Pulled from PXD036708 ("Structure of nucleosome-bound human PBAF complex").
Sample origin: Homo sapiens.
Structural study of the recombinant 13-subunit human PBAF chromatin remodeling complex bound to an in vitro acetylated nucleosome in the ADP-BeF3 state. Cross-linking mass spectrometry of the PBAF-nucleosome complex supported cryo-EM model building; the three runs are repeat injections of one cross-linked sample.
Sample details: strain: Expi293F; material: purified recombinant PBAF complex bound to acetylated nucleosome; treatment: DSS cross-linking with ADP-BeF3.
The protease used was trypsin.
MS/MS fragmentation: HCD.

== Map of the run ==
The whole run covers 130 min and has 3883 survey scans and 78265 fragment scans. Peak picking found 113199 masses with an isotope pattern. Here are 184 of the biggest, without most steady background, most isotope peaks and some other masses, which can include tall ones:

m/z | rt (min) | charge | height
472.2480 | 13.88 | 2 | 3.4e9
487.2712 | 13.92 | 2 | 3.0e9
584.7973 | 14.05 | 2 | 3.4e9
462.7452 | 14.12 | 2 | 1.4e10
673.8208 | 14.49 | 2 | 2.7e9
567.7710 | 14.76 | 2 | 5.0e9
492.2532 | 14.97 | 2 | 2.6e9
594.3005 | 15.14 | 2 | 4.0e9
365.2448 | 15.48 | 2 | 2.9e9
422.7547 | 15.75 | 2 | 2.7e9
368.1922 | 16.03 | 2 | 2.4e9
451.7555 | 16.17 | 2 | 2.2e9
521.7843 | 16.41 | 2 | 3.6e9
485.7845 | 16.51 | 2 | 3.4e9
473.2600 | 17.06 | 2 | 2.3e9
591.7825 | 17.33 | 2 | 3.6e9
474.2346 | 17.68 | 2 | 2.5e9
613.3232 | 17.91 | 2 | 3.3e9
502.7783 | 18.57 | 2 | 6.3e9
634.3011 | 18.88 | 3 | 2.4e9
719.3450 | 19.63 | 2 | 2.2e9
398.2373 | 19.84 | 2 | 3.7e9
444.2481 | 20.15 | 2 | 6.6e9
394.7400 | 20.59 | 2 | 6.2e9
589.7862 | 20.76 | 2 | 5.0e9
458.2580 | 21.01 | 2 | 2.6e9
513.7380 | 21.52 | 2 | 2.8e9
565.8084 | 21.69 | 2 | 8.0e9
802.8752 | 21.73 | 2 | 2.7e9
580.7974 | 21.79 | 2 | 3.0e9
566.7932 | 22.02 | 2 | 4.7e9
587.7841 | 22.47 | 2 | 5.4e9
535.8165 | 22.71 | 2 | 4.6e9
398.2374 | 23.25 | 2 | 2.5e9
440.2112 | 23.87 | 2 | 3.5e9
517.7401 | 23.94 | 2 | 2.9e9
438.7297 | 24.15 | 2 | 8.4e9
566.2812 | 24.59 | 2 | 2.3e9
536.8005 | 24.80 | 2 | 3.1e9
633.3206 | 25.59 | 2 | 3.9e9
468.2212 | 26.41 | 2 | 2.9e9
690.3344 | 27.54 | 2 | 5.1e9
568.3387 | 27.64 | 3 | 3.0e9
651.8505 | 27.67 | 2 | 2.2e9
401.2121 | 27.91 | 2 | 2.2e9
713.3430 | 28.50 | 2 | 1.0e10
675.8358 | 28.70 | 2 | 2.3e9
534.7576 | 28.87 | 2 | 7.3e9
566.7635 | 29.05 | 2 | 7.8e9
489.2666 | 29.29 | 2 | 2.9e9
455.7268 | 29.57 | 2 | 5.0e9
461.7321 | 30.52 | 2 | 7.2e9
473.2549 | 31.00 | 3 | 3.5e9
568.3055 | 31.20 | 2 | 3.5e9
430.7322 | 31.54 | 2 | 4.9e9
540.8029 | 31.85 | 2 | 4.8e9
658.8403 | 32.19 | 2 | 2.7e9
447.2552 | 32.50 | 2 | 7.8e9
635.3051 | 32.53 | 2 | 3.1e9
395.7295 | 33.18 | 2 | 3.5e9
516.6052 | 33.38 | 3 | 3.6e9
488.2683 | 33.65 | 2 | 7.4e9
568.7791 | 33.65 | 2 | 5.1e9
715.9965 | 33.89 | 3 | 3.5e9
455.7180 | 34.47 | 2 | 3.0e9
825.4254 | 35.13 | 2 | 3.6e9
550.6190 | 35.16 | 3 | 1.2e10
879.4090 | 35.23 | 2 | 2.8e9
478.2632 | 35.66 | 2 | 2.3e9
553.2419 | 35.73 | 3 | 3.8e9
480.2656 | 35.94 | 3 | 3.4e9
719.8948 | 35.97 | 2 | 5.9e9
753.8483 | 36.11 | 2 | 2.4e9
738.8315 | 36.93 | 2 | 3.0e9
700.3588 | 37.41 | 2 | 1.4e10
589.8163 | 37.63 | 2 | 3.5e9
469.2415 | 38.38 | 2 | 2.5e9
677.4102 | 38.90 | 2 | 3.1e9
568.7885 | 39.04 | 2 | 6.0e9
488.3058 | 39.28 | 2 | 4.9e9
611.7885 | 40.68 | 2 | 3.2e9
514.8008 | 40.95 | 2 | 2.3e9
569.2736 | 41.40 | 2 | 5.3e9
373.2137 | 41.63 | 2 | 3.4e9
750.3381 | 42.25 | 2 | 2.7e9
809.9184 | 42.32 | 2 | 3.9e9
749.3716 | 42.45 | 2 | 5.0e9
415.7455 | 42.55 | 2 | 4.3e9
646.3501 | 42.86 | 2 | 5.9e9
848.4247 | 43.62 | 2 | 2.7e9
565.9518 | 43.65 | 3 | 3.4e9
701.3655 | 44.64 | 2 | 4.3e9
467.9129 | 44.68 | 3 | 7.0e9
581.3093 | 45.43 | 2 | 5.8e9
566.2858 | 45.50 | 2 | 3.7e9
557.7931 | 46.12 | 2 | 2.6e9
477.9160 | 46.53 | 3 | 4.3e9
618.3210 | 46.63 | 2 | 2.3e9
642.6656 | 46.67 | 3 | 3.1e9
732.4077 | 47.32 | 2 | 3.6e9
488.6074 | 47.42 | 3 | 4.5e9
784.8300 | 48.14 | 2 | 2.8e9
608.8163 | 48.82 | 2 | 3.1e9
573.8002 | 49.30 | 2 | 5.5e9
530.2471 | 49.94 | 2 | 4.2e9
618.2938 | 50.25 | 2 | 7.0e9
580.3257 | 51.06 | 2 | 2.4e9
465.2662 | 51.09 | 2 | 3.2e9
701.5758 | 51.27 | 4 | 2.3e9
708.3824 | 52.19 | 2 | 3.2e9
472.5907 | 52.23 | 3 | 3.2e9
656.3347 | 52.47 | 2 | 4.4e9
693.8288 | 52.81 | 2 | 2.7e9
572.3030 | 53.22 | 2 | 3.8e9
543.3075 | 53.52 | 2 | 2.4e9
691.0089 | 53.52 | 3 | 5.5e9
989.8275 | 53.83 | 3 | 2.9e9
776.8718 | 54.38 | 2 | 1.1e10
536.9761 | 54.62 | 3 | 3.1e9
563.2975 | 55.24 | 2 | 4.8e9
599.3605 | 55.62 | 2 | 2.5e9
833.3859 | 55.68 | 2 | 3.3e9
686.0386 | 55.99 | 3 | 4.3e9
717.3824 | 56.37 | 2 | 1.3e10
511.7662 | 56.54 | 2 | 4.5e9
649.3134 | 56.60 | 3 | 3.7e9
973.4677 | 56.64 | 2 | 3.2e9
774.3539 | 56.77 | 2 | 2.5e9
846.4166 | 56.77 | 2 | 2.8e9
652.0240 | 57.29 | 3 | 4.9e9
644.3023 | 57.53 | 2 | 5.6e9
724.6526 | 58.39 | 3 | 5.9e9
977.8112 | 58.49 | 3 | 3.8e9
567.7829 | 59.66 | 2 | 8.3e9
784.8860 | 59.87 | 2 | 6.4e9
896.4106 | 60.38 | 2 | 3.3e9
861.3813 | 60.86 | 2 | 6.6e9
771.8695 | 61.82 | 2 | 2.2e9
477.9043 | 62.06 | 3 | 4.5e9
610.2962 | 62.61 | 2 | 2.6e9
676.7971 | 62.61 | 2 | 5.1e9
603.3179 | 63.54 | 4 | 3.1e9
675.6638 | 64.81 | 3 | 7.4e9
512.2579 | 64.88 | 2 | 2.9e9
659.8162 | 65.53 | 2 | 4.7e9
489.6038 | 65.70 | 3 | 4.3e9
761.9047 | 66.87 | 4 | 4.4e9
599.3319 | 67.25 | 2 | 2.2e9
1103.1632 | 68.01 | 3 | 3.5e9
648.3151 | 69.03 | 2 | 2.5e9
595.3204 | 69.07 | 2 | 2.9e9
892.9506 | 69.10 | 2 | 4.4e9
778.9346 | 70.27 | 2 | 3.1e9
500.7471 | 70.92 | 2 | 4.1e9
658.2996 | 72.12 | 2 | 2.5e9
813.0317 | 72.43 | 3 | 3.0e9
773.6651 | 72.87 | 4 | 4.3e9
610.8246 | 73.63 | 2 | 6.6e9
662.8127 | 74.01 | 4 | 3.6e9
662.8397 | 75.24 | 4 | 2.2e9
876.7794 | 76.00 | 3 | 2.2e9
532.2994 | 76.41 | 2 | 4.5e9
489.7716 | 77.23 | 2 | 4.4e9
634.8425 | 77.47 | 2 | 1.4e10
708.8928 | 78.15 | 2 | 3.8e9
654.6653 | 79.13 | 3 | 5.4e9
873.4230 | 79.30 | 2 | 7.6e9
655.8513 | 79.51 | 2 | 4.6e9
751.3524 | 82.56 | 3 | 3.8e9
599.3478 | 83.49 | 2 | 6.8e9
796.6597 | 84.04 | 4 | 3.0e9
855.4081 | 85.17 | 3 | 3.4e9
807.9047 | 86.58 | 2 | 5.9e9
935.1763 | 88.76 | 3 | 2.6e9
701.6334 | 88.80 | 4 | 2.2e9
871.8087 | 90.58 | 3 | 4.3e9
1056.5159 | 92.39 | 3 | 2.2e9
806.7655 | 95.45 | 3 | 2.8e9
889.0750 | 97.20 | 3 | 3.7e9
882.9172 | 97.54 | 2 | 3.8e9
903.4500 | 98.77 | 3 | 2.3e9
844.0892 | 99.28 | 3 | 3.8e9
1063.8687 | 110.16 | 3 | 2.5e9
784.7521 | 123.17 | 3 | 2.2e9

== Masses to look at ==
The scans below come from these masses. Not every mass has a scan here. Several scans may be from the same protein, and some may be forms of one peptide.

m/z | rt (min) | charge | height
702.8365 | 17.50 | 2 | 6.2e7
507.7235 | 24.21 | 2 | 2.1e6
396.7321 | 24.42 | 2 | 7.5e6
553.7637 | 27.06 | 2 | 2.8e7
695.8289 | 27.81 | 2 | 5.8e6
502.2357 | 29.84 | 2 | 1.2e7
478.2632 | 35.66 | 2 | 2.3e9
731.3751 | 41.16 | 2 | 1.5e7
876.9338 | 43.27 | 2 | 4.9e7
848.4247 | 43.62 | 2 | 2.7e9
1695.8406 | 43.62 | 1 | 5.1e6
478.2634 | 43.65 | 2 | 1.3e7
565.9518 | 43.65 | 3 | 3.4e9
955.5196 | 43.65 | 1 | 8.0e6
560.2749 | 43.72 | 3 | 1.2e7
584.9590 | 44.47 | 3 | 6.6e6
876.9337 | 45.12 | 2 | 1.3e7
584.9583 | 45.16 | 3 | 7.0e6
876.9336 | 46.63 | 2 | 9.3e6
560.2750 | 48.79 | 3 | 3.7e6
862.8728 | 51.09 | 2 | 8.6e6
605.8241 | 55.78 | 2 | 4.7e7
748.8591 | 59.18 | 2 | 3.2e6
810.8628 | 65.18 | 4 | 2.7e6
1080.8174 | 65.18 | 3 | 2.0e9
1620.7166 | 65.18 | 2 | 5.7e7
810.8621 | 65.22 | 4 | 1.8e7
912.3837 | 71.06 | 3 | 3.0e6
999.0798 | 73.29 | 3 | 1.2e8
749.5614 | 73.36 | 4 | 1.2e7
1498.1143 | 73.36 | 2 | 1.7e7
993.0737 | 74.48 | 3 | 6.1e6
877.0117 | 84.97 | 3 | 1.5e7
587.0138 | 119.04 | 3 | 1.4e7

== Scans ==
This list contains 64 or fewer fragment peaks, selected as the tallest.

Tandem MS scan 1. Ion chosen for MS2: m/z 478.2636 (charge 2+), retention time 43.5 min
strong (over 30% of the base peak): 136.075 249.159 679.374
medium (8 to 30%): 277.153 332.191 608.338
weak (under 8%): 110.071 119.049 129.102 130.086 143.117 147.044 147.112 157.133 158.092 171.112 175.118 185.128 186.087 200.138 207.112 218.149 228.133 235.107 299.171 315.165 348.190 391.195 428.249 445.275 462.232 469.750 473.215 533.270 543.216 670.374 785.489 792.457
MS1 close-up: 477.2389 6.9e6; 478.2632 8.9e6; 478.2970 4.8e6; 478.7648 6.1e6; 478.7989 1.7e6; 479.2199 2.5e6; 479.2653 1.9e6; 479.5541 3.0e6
Peak labels:
147.112 y1 +K
218.149 y2 +A
332.191 y3 +N
445.275 y4 +I
608.338 y5 +Y
679.374 y6 +A
792.457 y7 +L
277.153 b2 +YL
348.190 b3 +A
129.102 y1-H2O
130.086 y1-NH3
200.138 y2-H2O
315.165 y3-NH3
428.249 y4-NH3
249.159 a2
469.750 precursor-NH3++
157.133 int LA-CO
158.092 int NA-CO
185.128 int LA
186.087 int NA
207.112 int AY-CO
228.133 int IN
235.107 int AY
299.171 int INA
391.195 int YIN
462.232 int AYIN
136.075 Imm-Y
Top hit: YLAYINAK, probability 0.99

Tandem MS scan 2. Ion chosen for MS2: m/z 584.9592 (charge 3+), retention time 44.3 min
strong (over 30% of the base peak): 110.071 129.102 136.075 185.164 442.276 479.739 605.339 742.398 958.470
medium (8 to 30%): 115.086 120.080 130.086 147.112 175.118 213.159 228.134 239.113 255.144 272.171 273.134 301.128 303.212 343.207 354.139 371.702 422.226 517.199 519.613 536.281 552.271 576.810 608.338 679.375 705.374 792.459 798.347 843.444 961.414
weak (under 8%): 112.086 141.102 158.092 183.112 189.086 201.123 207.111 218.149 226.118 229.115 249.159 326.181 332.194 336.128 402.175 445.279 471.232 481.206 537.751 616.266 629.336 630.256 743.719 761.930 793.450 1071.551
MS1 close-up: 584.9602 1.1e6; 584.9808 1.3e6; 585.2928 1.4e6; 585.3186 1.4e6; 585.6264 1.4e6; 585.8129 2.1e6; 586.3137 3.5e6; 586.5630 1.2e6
Peak labels:
147.112 y1 +K
218.149 y2 +A
332.194 y3 +N
445.279 y4 +I
608.338 y5 +Y
679.375 y6 +A
792.459 y7 +L
630.256 b5
798.347 b7 +PA
961.414 b8 +Y
481.206 b8++
537.751 b9++ +L
129.102 y1-H2O
130.086 y1-NH3
201.123 y2-NH3
207.111 a2
110.071 Imm-H
136.075 Imm-Y
Top hit: AYH(+57.02)NSPAYLAYINAK, probability 0.40 / (+57.02)-AYHNSPAYLAYINAK, probability 0.30

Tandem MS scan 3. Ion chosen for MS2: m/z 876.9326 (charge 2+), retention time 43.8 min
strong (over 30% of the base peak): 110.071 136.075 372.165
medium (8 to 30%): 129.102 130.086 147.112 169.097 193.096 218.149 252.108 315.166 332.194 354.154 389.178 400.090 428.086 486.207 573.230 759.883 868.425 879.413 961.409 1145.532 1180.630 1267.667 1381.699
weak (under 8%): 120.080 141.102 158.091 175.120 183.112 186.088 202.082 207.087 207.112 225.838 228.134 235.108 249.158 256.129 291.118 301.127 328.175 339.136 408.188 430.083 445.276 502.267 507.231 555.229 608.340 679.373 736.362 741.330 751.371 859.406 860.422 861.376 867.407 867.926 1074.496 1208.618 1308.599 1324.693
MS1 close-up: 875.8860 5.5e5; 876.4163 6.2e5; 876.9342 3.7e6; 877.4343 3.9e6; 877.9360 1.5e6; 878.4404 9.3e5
Peak labels: nothing assigned
Top hit: no peptide assigned

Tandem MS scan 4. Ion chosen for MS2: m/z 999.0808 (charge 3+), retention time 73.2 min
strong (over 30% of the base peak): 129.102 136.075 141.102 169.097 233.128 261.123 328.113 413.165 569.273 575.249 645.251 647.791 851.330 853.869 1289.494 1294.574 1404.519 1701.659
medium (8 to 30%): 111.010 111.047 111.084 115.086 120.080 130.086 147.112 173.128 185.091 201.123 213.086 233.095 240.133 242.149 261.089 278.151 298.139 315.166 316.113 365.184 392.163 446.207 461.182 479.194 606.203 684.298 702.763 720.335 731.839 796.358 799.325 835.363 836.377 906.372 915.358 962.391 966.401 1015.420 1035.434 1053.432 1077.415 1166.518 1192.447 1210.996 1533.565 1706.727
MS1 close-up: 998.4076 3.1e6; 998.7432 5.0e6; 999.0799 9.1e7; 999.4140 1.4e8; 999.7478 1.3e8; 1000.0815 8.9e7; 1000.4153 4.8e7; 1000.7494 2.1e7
Peak labels:
147.112 y1 +K
278.151 y2 +M
365.184 y3 +S
569.273 y5 +GF
684.298 y6 +D
799.325 y7 +D
962.391 y8 +Y
1077.415 y9 +D
1192.447 y10 +D
1289.494 y11 +P
645.251 y11++
1404.519 y12 +D
702.763 y12++
1533.565 y13 +E
1701.659 y15 +PA
851.330 y15++
915.358 y16++ +Q
1015.420 y18++ +SI
1210.996 y21++ +PYM
261.089 b2 +ME
446.207 b4 +KG
575.249 b5 +E
835.363 b7 +PY
966.401 b8 +M
1053.432 b9 +S
1166.518 b10 +I
1294.574 b11 +Q
647.791 b11++
731.839 b13++ +PA
796.358 b14++ +E
1706.727 b15 +D
853.869 b15++
129.102 y1-H2O
130.086 y1-NH3
261.123 y2-NH3
233.095 a2
141.102 int PA-CO
169.097 int PA
173.128 int SI-CO
185.091 int DP-CO
201.123 int SI
213.086 int DP
242.149 int IQ
298.139 int PAE
315.166 int EKG
316.113 int AED
328.113 int DPD
392.163 int PYM
413.165 int PAED
479.194 int PYMS
606.203 int PDDYD
720.335 int PYMSIQ
120.080 Imm-F
136.075 Imm-Y
Top hit: MEKGEPYMSIQPAEDPDDYDDGFSMK, probability 0.99

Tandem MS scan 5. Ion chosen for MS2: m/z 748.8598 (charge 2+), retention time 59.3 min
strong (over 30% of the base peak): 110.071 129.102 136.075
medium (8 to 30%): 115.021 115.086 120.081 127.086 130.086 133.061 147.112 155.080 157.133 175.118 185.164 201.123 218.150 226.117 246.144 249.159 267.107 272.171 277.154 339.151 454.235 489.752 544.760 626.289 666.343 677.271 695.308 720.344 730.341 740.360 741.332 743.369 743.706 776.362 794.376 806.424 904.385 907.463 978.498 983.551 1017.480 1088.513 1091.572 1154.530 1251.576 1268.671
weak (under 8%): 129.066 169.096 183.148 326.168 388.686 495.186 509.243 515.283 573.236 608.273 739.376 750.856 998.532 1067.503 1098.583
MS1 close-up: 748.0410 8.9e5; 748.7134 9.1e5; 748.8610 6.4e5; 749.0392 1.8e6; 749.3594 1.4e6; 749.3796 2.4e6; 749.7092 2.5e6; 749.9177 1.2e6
Peak labels:
133.061 y1 +N
246.144 y2 +I
573.236 b5
741.332 b7 +PA
904.385 b8 +Y
1017.480 b9 +L
509.243 b9++
1088.513 b10 +A
544.760 b10++
1251.576 b11 +Y
626.289 b11++
907.463 y8-NH3
110.071 Imm-H
136.075 Imm-Y
Top hit: AYHNSPAYLAYIN, probability 0.99

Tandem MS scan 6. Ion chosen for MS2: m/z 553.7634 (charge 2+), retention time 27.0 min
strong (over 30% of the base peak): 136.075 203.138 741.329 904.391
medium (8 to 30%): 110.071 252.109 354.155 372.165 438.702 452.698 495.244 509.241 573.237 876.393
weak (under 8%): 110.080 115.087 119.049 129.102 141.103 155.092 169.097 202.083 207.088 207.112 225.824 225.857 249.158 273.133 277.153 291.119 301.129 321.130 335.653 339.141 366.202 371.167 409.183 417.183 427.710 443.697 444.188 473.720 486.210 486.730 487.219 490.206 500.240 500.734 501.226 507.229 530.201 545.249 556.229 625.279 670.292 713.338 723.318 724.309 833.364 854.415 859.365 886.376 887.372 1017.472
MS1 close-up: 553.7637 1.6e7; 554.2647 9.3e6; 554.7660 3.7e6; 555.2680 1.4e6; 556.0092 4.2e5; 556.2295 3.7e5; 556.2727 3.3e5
Relative to scan 5, this peptide measures about 390.19 Da lighter. Recurring here: scan 5's b5, b7, b8, b9 and b9++.
Peak labels:
203.138 y2 +LA
366.202 y3 +Y
372.165 b3 +AYH
486.210 b4 +N
573.237 b5 +S
670.292 b6 +P
335.653 b6++
741.329 b7 +A
371.167 b7++
904.391 b8 +Y
452.698 b8++
1017.472 b9 +L
509.241 b9++
854.415 y8-H2O
427.710 y8-H2O++
354.155 b3-H2O
723.318 b7-H2O
724.309 b7-NH3
886.376 b8-H2O
887.372 b8-NH3
443.697 b8-H2O++
444.188 b8-NH3++
500.240 b9-H2O++
207.112 a2
713.338 a7
876.393 a8
545.249 precursor-NH3++
141.103 int PA-CO
169.097 int PA
202.083 int NS
249.158 int YL-CO
252.109 int HN
273.133 int YH-CO
277.153 int YL
301.129 int YH
321.130 int HNS-H2O
339.141 int HNS
110.071 Imm-H
136.075 Imm-Y
Top hit: AYHNSPAYLA, probability 0.99

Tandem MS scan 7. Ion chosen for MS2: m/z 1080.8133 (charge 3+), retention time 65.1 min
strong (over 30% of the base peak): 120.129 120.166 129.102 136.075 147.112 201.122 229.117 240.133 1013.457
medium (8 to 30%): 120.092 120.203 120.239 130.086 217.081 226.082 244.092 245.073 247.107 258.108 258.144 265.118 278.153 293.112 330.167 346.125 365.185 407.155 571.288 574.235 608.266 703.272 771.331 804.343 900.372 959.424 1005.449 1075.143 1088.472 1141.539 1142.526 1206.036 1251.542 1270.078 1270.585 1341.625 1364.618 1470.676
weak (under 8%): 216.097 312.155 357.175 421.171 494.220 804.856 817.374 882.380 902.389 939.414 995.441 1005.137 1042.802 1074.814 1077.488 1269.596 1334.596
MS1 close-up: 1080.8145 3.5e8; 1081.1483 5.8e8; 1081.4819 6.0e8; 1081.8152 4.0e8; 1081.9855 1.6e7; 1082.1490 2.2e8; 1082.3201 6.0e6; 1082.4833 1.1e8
Peak labels:
147.112 y1 +K
278.153 y2 +M
365.185 y3 +S
494.220 y4 +E
608.266 y5 +N
771.331 y6 +Y
900.372 y7 +E
1013.457 y8 +I
1141.539 y9 +K
571.288 y9++
1270.585 y10 +E
1341.625 y11 +A
1470.676 y12 +E
817.374 y13++ +Y
995.441 y16++ +LNE
1269.596 y20++
229.117 b2 +DL
330.167 b3 +T
574.235 b5 +DE
703.272 b6 +E
959.424 b8 +KQ
1088.472 b9 +E
1251.542 b10 +Y
1364.618 b11 +L
804.343 b13++ +NE
129.102 y1-H2O
130.086 y1-NH3
882.380 y7-H2O
312.155 b3-H2O
201.122 a2
1074.814 precursor-H2O+++
1075.143 precursor-NH3+++
216.097 int NE-CO
217.081 int TD
226.082 int NE-H2O
240.133 int EK-H2O
244.092 int NE
258.108 int QE
258.144 int EK
265.118 int EY-CO
293.112 int EY
346.125 int TDE
357.175 int LNE
407.155 int NEY
421.171 int QEY
136.075 Imm-Y
Top hit: DLTDEEKQEYLNEYEAEKIEYNESMK, probability 0.99

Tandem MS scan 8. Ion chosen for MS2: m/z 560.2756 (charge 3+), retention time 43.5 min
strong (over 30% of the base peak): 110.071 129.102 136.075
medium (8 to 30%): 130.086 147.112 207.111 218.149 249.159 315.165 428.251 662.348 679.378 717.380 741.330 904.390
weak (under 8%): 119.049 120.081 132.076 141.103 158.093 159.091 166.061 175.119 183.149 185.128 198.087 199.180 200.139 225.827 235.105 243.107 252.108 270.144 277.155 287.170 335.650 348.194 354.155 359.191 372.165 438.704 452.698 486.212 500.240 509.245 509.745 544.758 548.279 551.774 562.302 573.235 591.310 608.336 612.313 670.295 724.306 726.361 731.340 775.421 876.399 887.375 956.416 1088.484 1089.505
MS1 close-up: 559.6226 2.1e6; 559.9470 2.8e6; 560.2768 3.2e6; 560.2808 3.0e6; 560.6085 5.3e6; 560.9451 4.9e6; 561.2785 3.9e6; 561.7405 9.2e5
Relative to scan 5, this peptide measures about 182.10 Da heavier. Shared peaks include scan 5's b5, b7, b8, b9++ and b10++. Shifted by that mass: scan 5's y1 to 315.165 (y3 here), y2 to 428.251 (y4 here).
Peak labels:
147.112 y1 +K
218.149 y2 +A
315.165 y3 +N(-17.03)
428.251 y4 +I
591.310 y5 +Y
662.348 y6 +A
775.421 y7 +L
235.105 b2 +AY
372.165 b3 +H
486.212 b4 +N
573.235 b5 +S
670.295 b6 +P
335.650 b6++
741.330 b7 +A
904.390 b8 +Y
452.698 b8++
509.245 b9++ +L
544.758 b10++ +A
731.340 b13++ +YIN(-17.03)
129.102 y1-H2O
130.086 y1-NH3
200.139 y2-H2O
354.155 b3-H2O
724.306 b7-NH3
887.375 b8-NH3
500.240 b9-H2O++
207.111 a2
876.399 a8
185.128 int LA
249.159 int YL-CO
252.108 int HN
277.155 int YL
110.071 Imm-H
136.075 Imm-Y
509.745 b9++ isotope
Top hit: AYHNSPAYLAYIN(-17.03)AK, probability 0.75

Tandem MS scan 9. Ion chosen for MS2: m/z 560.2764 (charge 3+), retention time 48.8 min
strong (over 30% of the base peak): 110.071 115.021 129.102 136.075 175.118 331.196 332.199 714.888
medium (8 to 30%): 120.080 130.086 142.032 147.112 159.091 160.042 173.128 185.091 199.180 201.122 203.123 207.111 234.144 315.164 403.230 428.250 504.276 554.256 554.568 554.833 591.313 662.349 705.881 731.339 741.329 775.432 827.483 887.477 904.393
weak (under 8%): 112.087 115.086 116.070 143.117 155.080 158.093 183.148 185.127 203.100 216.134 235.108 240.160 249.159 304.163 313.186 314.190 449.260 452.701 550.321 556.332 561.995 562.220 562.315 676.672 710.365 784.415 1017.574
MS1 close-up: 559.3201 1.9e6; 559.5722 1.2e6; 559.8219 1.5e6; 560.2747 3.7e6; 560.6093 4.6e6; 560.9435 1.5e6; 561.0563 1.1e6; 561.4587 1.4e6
Compared with scan 5, this peptide measures about 182.10 Da heavier. Recurring here: that scan's b7 and b8. Shifted by that mass: that scan's y1 to 315.164 (y3 here), y2 to 428.250 (y4 here).
Peak labels:
147.112 y1 +K
315.164 y3 +N(-17.03)A
428.250 y4 +I
591.313 y5 +Y
662.349 y6 +A
775.432 y7 +L
235.108 b2 +AY
741.329 b7
904.393 b8 +Y
452.701 b8++
731.339 b13++
129.102 y1-H2O
130.086 y1-NH3
201.122 y2-NH3
207.111 a2
110.071 Imm-H
136.075 Imm-Y
Top hit: AYHNSPAYLAYIN(-17.03)AK, probability 0.60

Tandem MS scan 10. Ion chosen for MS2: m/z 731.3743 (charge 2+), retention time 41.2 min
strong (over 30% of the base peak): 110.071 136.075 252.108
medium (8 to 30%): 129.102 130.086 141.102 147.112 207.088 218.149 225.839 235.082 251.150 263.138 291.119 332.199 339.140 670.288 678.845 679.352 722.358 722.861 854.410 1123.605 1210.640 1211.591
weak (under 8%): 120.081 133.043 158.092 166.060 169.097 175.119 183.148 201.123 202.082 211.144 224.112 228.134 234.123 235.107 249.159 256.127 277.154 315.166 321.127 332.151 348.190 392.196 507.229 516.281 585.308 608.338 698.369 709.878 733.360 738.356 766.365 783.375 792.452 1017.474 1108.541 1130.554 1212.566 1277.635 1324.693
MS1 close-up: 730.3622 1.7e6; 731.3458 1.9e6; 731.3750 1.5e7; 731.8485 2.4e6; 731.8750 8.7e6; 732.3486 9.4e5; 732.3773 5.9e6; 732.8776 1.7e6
Compared with scan 1, the neutral mass is about 506.22 Da heavier. The peaks in common include scan 1's y1, y2, y5 and y7. Shifted by that mass: scan 1's b2 to 783.375 (b7 here), b3 to 854.410 (b8 here).
Peak labels:
147.112 y1 +K
218.149 y2 +A
608.338 y5 +YIN
792.452 y7 +LA
1123.605 y10 +PAY
1210.640 y11 +S
1324.693 y12 +N
252.108 b2 +HN
339.140 b3 +S
507.229 b5 +PA
670.288 b6 +Y
783.375 b7 +L
392.196 b7++
854.410 b8 +A
1017.474 b9 +Y
1130.554 b10 +I
129.102 y1-H2O
130.086 y1-NH3
201.123 y2-NH3
315.166 y3-NH3
235.082 b2-NH3
321.127 b3-H2O
224.112 a2
722.861 precursor-NH3++
141.102 int PA-CO
169.097 int PA
202.082 int NS
228.134 int IN
235.107 int AY
249.159 int YL-CO
256.127 int SPA
277.154 int YL
348.190 int AYL
516.281 int PAYLA
110.071 Imm-H
136.075 Imm-Y
Top hit: HNSPAYLAYINAK, probability 0.99

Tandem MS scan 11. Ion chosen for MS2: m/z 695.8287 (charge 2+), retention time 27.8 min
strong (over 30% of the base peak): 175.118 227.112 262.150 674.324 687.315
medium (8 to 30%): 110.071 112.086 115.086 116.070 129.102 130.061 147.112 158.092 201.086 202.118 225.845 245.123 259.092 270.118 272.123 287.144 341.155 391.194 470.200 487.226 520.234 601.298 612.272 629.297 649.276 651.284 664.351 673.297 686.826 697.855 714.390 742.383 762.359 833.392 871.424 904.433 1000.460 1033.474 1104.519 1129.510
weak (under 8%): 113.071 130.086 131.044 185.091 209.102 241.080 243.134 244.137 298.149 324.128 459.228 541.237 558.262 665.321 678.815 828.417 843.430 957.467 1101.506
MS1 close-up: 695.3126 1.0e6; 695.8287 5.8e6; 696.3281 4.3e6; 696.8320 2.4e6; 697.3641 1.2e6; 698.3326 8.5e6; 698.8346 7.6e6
Peak labels:
175.118 y1 +R
262.150 y2 +S
391.194 y3 +E
520.234 y4 +E
649.276 y5 +E
762.359 y6 +L
833.392 y7 +A
904.433 y8 +A
1033.474 y9 +E
1104.519 y10 +A
131.044 b1 +(+43.01)-S
287.144 b2 +R
487.226 b4 +AE
558.262 b5 +A
629.297 b6 +A
742.383 b7 +L
871.424 b8 +E
1000.460 b9 +E
1129.510 b10 +E
158.092 y1-NH3
244.137 y2-H2O
245.123 y2-NH3
270.118 b2-NH3
341.155 b3-NH3
470.200 b4-NH3
541.237 b5-NH3
612.272 b6-NH3
459.228 a4
601.298 a6
714.390 a7
843.430 a8
1101.506 a10
686.826 precursor-H2O++
687.315 precursor-NH3++
201.086 int AE
241.080 int EE-H2O
243.134 int LE
259.092 int EE
272.123 int AEA
112.086 Imm-R-NH3
Top hit: (+43.01)-SRAEAALEEESR, probability 0.90

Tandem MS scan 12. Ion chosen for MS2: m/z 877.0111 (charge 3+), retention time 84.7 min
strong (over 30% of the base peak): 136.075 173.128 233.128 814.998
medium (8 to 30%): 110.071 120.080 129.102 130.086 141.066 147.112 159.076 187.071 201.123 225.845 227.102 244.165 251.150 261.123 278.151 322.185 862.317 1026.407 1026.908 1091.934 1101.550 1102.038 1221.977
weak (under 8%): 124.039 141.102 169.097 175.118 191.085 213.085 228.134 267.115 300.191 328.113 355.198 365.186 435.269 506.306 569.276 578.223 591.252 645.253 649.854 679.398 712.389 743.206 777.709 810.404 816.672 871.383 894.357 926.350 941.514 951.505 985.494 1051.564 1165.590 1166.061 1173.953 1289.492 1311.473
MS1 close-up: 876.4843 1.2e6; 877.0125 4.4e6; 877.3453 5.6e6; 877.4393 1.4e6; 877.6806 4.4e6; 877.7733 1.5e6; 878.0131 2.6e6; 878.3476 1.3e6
Peak labels:
147.112 y1 +K
278.151 y2 +M
365.186 y3 +S
569.276 y5 +GF
1311.473 y11
862.317 y15++
926.350 y16++ +Q
1026.407 y18++ +SI
1091.934 y19++ +M
1221.977 y21++ +PY
814.998 y21+++
187.071 b2 +GE
578.223 b5 +PYM
129.102 y1-H2O
130.086 y1-NH3
261.123 y2-NH3
159.076 a2
328.113 int DPD
743.206 int PDDYDD(+21.98)
120.080 Imm-F
136.075 Imm-Y
1026.908 y18++ isotope
Top hit: GEPYMSIQPAEDPDDYDDGFSMK with a sodium ion in place of a proton (+21.982 Da) (unlocalised), probability 0.40

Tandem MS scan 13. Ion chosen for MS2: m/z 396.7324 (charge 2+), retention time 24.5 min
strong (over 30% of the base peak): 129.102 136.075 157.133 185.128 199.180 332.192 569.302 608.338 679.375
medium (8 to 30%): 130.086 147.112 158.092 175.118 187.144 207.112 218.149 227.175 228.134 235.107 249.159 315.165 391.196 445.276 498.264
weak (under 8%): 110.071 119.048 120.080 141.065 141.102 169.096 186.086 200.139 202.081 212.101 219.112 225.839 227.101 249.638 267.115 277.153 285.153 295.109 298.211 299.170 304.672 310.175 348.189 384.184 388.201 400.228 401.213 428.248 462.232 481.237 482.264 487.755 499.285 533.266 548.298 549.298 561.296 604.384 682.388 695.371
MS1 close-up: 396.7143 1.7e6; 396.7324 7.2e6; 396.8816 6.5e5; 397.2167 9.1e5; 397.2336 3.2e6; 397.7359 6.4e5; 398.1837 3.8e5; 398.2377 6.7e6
Relative to scan 1, this peptide measures about 163.06 Da lighter. Recurring here: scan 1's y1, y2, y3, y4, y5 and y6. Shifted by that mass: scan 1's b3 to 185.128 (b2 here).
Peak labels:
147.112 y1 +K
218.149 y2 +A
332.192 y3 +N
445.276 y4 +I
608.338 y5 +Y
304.672 y5++
679.375 y6 +A
185.128 b2 +LA
348.189 b3 +Y
129.102 y1-H2O
130.086 y1-NH3
200.139 y2-H2O
315.165 y3-NH3
428.248 y4-NH3
157.133 a2
158.092 int NA-CO
186.086 int NA
207.112 int AY-CO
228.134 int IN
235.107 int AY
249.159 int YI-CO
277.153 int YI
299.170 int INA
391.196 int YIN
462.232 int AYIN
136.075 Imm-Y
Top hit: LAYINAK, probability 0.99

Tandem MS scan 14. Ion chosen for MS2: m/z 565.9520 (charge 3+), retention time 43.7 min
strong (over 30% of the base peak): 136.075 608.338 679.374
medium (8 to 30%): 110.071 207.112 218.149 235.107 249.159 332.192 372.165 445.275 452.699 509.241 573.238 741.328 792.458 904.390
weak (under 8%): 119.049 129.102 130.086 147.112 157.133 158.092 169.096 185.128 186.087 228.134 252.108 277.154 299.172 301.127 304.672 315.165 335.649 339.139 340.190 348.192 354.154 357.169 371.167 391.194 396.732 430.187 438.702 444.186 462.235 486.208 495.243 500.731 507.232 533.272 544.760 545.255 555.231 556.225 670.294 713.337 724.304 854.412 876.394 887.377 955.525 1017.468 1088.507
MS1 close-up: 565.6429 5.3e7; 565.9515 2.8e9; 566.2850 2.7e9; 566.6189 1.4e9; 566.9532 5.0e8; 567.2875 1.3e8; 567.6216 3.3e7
Compared with scan 5, the neutral mass is about 199.13 Da heavier. Recurring here: that scan's b5, b7, b8, b9, b9++, b10 and b10++. Shifted by that mass: scan 5's y1 to 332.192 (y3 here), y2 to 445.275 (y4 here).
Peak labels:
147.112 y1 +K
218.149 y2 +A
332.192 y3 +N
445.275 y4 +I
608.338 y5 +Y
304.672 y5++
679.374 y6 +A
340.190 y6++
792.458 y7 +L
396.732 y7++
955.525 y8 +Y
235.107 b2 +AY
372.165 b3 +H
486.208 b4 +N
573.238 b5 +S
670.294 b6 +P
335.649 b6++
741.328 b7 +A
371.167 b7++
904.390 b8 +Y
452.699 b8++
1017.468 b9 +L
509.241 b9++
1088.507 b10 +A
544.760 b10++
129.102 y1-H2O
130.086 y1-NH3
315.165 y3-NH3
354.154 b3-H2O
555.231 b5-H2O
724.304 b7-NH3
444.186 b8-NH3++
500.731 b9-NH3++
207.112 a2
713.337 a7
876.394 a8
157.133 int LA-CO
158.092 int NA-CO
169.096 int PA
185.128 int LA
186.087 int NA
228.134 int IN
249.159 int YL-CO
252.108 int HN
277.154 int YL
299.172 int INA
301.127 int YH
339.139 int HNS
348.192 int AYL
391.194 int YIN
462.235 int AYIN
110.071 Imm-H
136.075 Imm-Y
Top hit: AYHNSPAYLAYINAK, probability 0.99

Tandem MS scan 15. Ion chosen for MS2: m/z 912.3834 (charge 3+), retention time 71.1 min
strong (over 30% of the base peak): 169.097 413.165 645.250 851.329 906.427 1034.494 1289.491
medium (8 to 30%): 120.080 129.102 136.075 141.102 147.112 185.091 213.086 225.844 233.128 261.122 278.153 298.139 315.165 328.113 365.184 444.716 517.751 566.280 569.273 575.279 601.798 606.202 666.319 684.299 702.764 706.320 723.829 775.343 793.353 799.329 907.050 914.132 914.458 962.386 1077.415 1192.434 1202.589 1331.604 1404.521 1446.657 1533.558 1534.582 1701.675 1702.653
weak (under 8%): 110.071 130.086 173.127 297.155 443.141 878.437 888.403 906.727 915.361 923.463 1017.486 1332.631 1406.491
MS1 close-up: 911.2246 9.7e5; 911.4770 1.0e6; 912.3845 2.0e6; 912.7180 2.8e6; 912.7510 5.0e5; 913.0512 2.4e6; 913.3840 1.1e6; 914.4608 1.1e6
Against scan 4, the neutral mass is about 260.09 Da lighter. The peaks in common include scan 4's y10, y11, y11++, y12, y12++, y13, y15++ and y16++. Moved by the same mass: that scan's b5 to 315.165 (b3 here), b7 to 575.279 (b5 here), b8 to 706.320 (b6 here), b9 to 793.353 (b7 here), b10 to 906.427 (b8 here).
Peak labels:
147.112 y1 +K
278.153 y2 +M
365.184 y3 +S
569.273 y5 +GF
684.299 y6 +D
799.329 y7 +D
962.386 y8 +Y
1077.415 y9 +D
1192.434 y10 +D
1289.491 y11 +P
645.250 y11++
1404.521 y12 +D
702.764 y12++
1533.558 y13 +E
851.329 y15++ +PA
915.361 y16++ +Q
315.165 b3 +KGE
575.279 b5 +PY
706.320 b6 +M
793.353 b7 +S
906.427 b8 +I
1034.494 b9 +Q
517.751 b9++
566.280 b10++ +P
1202.589 b11 +A
601.798 b11++
666.319 b12++ +E
1446.657 b13 +D
723.829 b13++
129.102 y1-H2O
130.086 y1-NH3
261.122 y2-NH3
169.097 b2-NH3
297.155 b3-H2O
298.139 b3-NH3
775.343 b7-H2O
444.716 b8-H2O++
878.437 a8
185.091 int DP-CO
213.086 int DP
328.113 int DPD
413.165 int PAED
443.141 int DPDD
606.202 int PDDYD
120.080 Imm-F
136.075 Imm-Y
Top hit: KGEPYMSIQPAEDPDDYDDGFSMK, probability 0.99

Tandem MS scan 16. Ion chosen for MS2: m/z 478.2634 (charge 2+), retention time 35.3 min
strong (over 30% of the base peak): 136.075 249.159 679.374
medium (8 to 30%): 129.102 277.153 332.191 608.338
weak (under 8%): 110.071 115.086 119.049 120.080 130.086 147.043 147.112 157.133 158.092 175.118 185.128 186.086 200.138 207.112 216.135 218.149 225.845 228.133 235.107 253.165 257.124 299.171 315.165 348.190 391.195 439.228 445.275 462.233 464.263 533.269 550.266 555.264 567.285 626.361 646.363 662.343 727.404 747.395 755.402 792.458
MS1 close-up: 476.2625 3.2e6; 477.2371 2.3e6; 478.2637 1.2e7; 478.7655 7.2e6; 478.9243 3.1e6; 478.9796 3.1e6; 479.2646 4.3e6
The same precursor as scan 1, but 8 min earlier. The peaks in common include scan 1's b3, y1, y2, y3, y4, y5, y6 and y7.
Peak labels:
147.112 y1 +K
218.149 y2 +A
332.191 y3 +N
445.275 y4 +I
608.338 y5 +Y
679.374 y6 +A
792.458 y7 +L
277.153 b2 +YL
348.190 b3 +A
129.102 y1-H2O
130.086 y1-NH3
200.138 y2-H2O
315.165 y3-NH3
662.343 y6-NH3
249.159 a2
157.133 int LA-CO
158.092 int NA-CO
185.128 int LA
186.086 int NA
207.112 int AY-CO
228.133 int IN
235.107 int AY
299.171 int INA
391.195 int YIN
462.233 int AYIN
136.075 Imm-Y
Top hit: YLAYINAK, probability 0.99

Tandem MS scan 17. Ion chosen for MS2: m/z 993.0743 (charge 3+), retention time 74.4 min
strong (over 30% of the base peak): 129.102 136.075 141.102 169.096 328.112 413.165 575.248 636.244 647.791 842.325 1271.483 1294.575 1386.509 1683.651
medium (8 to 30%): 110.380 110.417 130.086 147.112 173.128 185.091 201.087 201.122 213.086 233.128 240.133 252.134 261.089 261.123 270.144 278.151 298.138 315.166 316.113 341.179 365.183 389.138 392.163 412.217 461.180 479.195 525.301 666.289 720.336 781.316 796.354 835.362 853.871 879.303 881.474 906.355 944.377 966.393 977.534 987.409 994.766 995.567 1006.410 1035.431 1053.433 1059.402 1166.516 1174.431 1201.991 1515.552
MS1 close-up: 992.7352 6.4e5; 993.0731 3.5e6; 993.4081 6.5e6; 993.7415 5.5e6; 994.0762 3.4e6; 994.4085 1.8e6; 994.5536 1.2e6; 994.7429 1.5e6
Compared with scan 4, this peptide measures about 18.02 Da lighter. Recurring here: that scan's b10, b11, b11++, b14++, b15++, y1, y2 and y3. Shifted by that mass: scan 4's y6 to 666.289, y7 to 781.316, y8 to 944.377, y9 to 1059.402, y10 to 1174.431.
Peak labels:
147.112 y1 +K
278.151 y2 +M
365.183 y3 +S
666.289 y6 +D(-18.01)GF
781.316 y7 +D
944.377 y8 +Y
1059.402 y9 +D
1174.431 y10 +D
1271.483 y11 +P
636.244 y11++
1386.509 y12 +D
1515.552 y13 +E
1683.651 y15 +PA
842.325 y15++
906.355 y16++ +Q
1006.410 y18++ +SI
1201.991 y21++ +PYM
261.089 b2 +ME
575.248 b5 +KGE
835.362 b7 +PY
966.393 b8 +M
1053.433 b9 +S
1166.516 b10 +I
1294.575 b11 +Q
647.791 b11++
796.354 b14++ +PAE
853.871 b15++ +D
129.102 y1-H2O
130.086 y1-NH3
261.123 y2-NH3
1035.431 b9-H2O
141.102 int PA-CO
169.096 int PA
173.128 int SI-CO
185.091 int DP-CO
201.087 int AE
201.122 int SI
213.086 int DP
298.138 int PAE
315.166 int EKG
316.113 int AED
328.112 int DPD
392.163 int PYM
412.217 int KGEP
413.165 int PAED
479.195 int PYMS
720.336 int PYMSIQ
136.075 Imm-Y
Top hit: MEKGEPYMSIQPAEDPDDYDD(-18.01)GFSMK, probability 0.80

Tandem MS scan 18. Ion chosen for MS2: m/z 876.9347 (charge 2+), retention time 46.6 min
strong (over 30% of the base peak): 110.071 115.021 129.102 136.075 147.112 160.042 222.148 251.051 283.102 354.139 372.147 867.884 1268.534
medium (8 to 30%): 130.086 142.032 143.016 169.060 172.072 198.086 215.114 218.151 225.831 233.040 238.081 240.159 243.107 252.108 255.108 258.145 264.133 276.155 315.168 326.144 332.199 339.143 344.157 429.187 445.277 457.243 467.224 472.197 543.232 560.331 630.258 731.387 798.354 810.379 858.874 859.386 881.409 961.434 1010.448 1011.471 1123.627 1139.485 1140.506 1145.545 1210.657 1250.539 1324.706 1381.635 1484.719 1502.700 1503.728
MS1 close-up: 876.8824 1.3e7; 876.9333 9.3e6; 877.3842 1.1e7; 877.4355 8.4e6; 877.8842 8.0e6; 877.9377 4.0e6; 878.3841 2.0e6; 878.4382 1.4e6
Peak labels:
147.112 y1 +K
218.151 y2 +A
332.199 y3 +N
445.277 y4 +I
1123.627 y10
1210.657 y11 +S
1324.706 y12 +N
731.387 y13++ +H
429.187 b3 +(+57.02)-AYH
543.232 b4 +N
630.258 b5 +S
798.354 b7 +PA
961.434 b8 +Y
1145.545 b10 +LA
129.102 y1-H2O
130.086 y1-NH3
315.168 y3-NH3
264.133 a2
339.143 int HNS
110.071 Imm-H
136.075 Imm-Y
Top hit: (+57.02)-AYHNSPAYLAYINAK, probability 0.25 / AYH(+57.02)NSPAYLAYINAK, probability 0.25

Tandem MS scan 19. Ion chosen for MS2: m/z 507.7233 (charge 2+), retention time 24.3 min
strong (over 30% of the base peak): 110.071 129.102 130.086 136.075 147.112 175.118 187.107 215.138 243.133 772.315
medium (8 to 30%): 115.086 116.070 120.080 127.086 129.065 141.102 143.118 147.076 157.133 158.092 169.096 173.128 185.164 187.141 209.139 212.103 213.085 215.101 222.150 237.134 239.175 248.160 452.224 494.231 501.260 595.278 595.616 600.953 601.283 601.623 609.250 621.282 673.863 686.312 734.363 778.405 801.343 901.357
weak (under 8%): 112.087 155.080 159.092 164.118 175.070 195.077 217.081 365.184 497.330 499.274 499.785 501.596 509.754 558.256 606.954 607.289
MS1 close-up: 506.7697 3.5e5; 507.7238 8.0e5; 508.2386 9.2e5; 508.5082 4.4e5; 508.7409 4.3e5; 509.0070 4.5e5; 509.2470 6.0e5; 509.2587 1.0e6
Relative to scan 7, the neutral mass is about 2225.99 Da lighter. The peaks in common include scan 7's y1, y3 and y4.
Peak labels:
147.112 y1 +K
365.184 y3 +SM
494.231 y4 +E
609.250 y5 +N(+0.98)
772.315 y6 +Y
901.357 y7 +E
243.133 b2 +IE
129.102 y1-H2O
130.086 y1-NH3
215.138 a2
136.075 Imm-Y
Top hit: IEYN(+0.98)ESMK, probability 0.99

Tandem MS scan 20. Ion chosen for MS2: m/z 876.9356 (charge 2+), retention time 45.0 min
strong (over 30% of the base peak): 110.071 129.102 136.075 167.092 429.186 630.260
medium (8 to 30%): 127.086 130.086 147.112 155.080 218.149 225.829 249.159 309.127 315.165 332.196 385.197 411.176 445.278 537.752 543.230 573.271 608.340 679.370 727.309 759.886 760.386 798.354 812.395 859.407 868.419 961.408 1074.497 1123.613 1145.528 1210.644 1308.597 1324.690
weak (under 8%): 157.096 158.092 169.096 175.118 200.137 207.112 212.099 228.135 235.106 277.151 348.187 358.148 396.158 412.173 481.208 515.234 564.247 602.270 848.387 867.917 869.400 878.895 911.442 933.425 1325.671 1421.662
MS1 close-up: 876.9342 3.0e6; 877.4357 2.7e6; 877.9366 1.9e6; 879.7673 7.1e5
Against scan 14, the neutral mass is about 57.02 Da heavier. The peaks in common include scan 14's b2, y1, y2, y3, y4, y5 and y6. Shifted by that mass: that scan's b3 to 429.186, b4 to 543.230, b5 to 630.260, b6 to 727.309, b7 to 798.354.
Peak labels:
147.112 y1 +K
218.149 y2 +A
332.196 y3 +N
445.278 y4 +I
608.340 y5 +Y
679.370 y6 +A
1123.613 y10
1210.644 y11 +S
1324.690 y12 +N
759.886 y13++ +H(+57.02)
235.106 b2 +AY
429.186 b3 +H(+57.02)
543.230 b4 +N
630.260 b5 +S
727.309 b6 +P
798.354 b7 +A
961.408 b8 +Y
481.208 b8++
1074.497 b9 +L
537.752 b9++
1145.528 b10 +A
573.271 b10++
1308.597 b11 +Y
1421.662 b12 +I
129.102 y1-H2O
130.086 y1-NH3
200.137 y2-H2O
315.165 y3-NH3
411.176 b3-H2O
207.112 a2
515.234 a4
602.270 a5
867.917 precursor-H2O++
868.419 precursor-NH3++
169.096 int PA
228.135 int IN
309.127 int H(+57.02)N
358.148 int YH(+57.02)
396.158 int H(+57.02)NS
110.071 Imm-H
136.075 Imm-Y
760.386 y13++ isotope
Top hit: AYH(+57.02)NSPAYLAYINAK, probability 0.90

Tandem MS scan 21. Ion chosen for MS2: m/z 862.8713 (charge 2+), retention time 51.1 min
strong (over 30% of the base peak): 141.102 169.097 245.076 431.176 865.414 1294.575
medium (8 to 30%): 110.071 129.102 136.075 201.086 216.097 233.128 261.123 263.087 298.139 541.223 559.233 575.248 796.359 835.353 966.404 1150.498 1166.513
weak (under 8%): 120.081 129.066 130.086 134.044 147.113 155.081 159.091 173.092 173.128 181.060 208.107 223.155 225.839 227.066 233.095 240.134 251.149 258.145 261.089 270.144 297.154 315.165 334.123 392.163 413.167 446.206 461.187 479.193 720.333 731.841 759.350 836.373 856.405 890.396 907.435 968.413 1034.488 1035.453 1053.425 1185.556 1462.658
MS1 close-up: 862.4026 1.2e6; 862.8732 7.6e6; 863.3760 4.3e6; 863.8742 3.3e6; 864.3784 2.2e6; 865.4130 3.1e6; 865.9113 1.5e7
Compared with scan 4, this peptide measures about 1270.49 Da lighter. Recurring here: scan 4's b5, b7, b8, b9, b10, b11, b13++ and b14++. Moved by the same mass: scan 4's y15 to 431.176 (y4 here).
Peak labels:
134.044 y1 +D
263.087 y2 +E
334.123 y3 +A
431.176 y4 +P
559.233 y5 +Q
759.350 y7 +SI
890.396 y8 +M
1150.498 y10 +PY
261.089 b2 +ME
446.206 b4 +KG
575.248 b5 +E
835.353 b7 +PY
966.404 b8 +M
1053.425 b9 +S
1166.513 b10 +I
1294.575 b11 +Q
1462.658 b13 +PA
731.841 b13++
796.359 b14++ +E
245.076 y2-H2O
413.167 y4-H2O
541.223 y5-H2O
1035.453 y9-H2O
233.095 a2
141.102 int PA-CO
169.097 int PA
173.092 int AE-CO
201.086 int AE
233.128 int PY-CO
240.134 int EK-H2O
258.145 int EK
261.123 int PY
297.154 int QPA
298.139 int PAE
315.165 int EKG
392.163 int PYM
479.193 int PYMS
720.333 int PYMSIQ
136.075 Imm-Y
Top hit: MEKGEPYMSIQPAED, probability 0.99

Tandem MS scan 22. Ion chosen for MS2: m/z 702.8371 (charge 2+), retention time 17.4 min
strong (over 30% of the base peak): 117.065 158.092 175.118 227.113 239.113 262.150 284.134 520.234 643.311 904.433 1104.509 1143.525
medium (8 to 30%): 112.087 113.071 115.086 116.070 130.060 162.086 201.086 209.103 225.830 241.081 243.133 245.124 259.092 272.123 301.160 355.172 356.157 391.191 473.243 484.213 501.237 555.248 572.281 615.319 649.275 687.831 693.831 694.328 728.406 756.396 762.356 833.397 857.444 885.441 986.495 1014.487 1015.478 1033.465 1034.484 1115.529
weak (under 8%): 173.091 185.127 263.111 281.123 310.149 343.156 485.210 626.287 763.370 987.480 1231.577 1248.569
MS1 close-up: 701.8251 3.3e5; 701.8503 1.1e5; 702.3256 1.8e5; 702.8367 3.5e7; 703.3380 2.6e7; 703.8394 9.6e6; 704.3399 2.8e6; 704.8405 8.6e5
Compared with scan 11, the neutral mass is about 14.02 Da heavier. Shared peaks include that scan's y3, y4, y5, y6, y7, y8, y9 and y10. Moved by the same mass: that scan's b2 to 301.160, b4 to 501.237, b5 to 572.281, b6 to 643.311, b7 to 756.396.
Peak labels:
175.118 y1 +R
262.150 y2 +S
391.191 y3 +E
520.234 y4 +E
649.275 y5 +E
762.356 y6 +L
833.397 y7 +A
904.433 y8 +A
1033.465 y9 +E
1104.509 y10 +A
301.160 b2 +(+57.02)-SR
501.237 b4 +AE
572.281 b5 +A
643.311 b6 +A
756.396 b7 +L
885.441 b8 +E
1014.487 b9 +E
1143.525 b10 +E
158.092 y1-NH3
245.124 y2-NH3
284.134 b2-NH3
355.172 b3-NH3
484.213 b4-NH3
555.248 b5-NH3
626.287 b6-NH3
117.065 a1
473.243 a4
615.319 a6
728.406 a7
857.444 a8
1115.529 a10
693.831 precursor-H2O++
694.328 precursor-NH3++
173.091 int AE-CO
185.127 int AL
201.086 int AE
241.081 int EE-H2O
243.133 int LE
259.092 int EE
272.123 int AEA
343.156 int AEAA
112.087 Imm-R-NH3
Top hit: (+57.02)-SRAEAALEEESR, probability 0.75

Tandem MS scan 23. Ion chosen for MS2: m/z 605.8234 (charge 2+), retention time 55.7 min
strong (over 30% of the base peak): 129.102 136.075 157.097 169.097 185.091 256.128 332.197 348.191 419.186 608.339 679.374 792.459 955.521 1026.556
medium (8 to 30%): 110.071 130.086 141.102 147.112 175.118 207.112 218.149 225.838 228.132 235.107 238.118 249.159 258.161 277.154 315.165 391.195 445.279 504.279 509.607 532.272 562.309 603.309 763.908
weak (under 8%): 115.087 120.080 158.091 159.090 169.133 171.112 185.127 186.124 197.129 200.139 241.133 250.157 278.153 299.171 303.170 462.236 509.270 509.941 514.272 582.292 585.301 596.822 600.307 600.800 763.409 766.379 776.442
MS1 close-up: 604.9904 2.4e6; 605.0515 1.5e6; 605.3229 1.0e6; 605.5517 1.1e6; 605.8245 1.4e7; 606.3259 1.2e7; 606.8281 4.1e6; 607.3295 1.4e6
Against scan 10, the neutral mass is about 251.10 Da lighter. Shared peaks include scan 10's y1, y2, y5 and y7. Shifted by that mass: that scan's b5 to 256.128 (b3 here), b6 to 419.186 (b4 here), b7 to 532.272 (b5 here), b8 to 603.309 (b6 here), b9 to 766.379 (b7 here).
Peak labels:
147.112 y1 +K
218.149 y2 +A
445.279 y4 +IN
608.339 y5 +Y
679.374 y6 +A
792.459 y7 +L
955.521 y8 +Y
1026.556 y9 +A
562.309 y10++ +P
185.091 b2 +SP
256.128 b3 +A
419.186 b4 +Y
532.272 b5 +L
603.309 b6 +A
766.379 b7 +Y
129.102 y1-H2O
130.086 y1-NH3
200.139 y2-H2O
315.165 y3-NH3
238.118 b3-H2O
585.301 b6-H2O
157.097 a2
228.132 a3
391.195 a4
504.279 a5
596.822 precursor-H2O++
141.102 int PA-CO
169.097 int PA
185.127 int LA
207.112 int AY-CO
235.107 int AY
249.159 int YL-CO
277.154 int YL
299.171 int INA
348.191 int AYL
462.236 int AYIN
136.075 Imm-Y
Top hit: SPAYLAYINAK, probability 0.99

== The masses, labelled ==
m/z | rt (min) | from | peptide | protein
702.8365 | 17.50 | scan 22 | (+57.02)-SRAEAALEEESR (uncertain) | SMARCE1, if the peptide is right
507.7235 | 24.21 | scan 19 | IEYN(+0.98)ESMK | SMARCE1
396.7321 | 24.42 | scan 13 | LAYINAK | SMARCE1
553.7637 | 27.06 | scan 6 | AYHNSPAYLA | SMARCE1
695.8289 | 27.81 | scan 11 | (+43.01)-SRAEAALEEESR | SMARCE1
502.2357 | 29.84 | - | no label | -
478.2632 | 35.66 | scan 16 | YLAYINAK | SMARCE1
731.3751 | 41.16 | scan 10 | HNSPAYLAYINAK | SMARCE1
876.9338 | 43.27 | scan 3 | no label | -
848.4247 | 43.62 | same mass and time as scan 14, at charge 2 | AYHNSPAYLAYINAK | SMARCE1
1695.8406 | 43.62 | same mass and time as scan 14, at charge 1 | AYHNSPAYLAYINAK | SMARCE1
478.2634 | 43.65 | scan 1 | YLAYINAK | SMARCE1
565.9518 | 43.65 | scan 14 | AYHNSPAYLAYINAK | SMARCE1
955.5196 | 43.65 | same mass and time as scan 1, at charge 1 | YLAYINAK | SMARCE1
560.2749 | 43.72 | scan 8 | AYHNSPAYLAYIN(-17.03)AK (uncertain) | SMARCE1, if the peptide is right
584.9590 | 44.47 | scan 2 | AYH(+57.02)NSPAYLAYINAK (only a guess) | SMARCE1, if the peptide is right
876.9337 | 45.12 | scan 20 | AYH(+57.02)NSPAYLAYINAK | SMARCE1
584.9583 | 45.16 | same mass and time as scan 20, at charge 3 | AYH(+57.02)NSPAYLAYINAK | SMARCE1
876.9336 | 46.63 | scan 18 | (+57.02)-AYHNSPAYLAYINAK (only a guess) | SMARCE1, if the peptide is right
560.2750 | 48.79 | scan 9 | AYHNSPAYLAYIN(-17.03)AK (uncertain) | SMARCE1, if the peptide is right
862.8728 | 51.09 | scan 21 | MEKGEPYMSIQPAED | SMARCE1
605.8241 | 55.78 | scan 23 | SPAYLAYINAK | SMARCE1
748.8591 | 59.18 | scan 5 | AYHNSPAYLAYIN | SMARCE1
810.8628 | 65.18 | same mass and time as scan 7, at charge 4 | DLTDEEKQEYLNEYEAEKIEYNESMK | SMARCE1
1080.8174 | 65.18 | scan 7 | DLTDEEKQEYLNEYEAEKIEYNESMK | SMARCE1
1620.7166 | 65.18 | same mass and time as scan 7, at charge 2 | DLTDEEKQEYLNEYEAEKIEYNESMK | SMARCE1
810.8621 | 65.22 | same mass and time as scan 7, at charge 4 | DLTDEEKQEYLNEYEAEKIEYNESMK | SMARCE1
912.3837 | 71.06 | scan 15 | KGEPYMSIQPAEDPDDYDDGFSMK | SMARCE1
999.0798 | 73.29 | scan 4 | MEKGEPYMSIQPAEDPDDYDDGFSMK | SMARCE1
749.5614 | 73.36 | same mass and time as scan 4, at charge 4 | MEKGEPYMSIQPAEDPDDYDDGFSMK | SMARCE1
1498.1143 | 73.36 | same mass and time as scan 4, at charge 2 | MEKGEPYMSIQPAEDPDDYDDGFSMK | SMARCE1
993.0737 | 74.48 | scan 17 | MEKGEPYMSIQPAEDPDDYDD(-18.01)GFSMK (uncertain) | SMARCE1, if the peptide is right
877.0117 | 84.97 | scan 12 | GEPYMSIQPAEDPDDYDDGFSMK + a sodium ion in place of a proton (+21.982 Da) (site open) (only a guess) | SMARCE1, if the peptide is right
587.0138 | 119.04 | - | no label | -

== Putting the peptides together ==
- Scans 1, 4, 5, 6, 7, 10, 11, 13, 14, 15, 16, 19, 20, 21 and 23: 13 peptides of SWI/SNF-related matrix-associated actin-dependent regulator of chromatin subfamily E member 1 (SMARCE1, Q969G3). These scans cover residues 106-158 and 164-189 of its 411 residues. Scans 2, 8, 9, 12, 17, 18 and 22 may belong here too.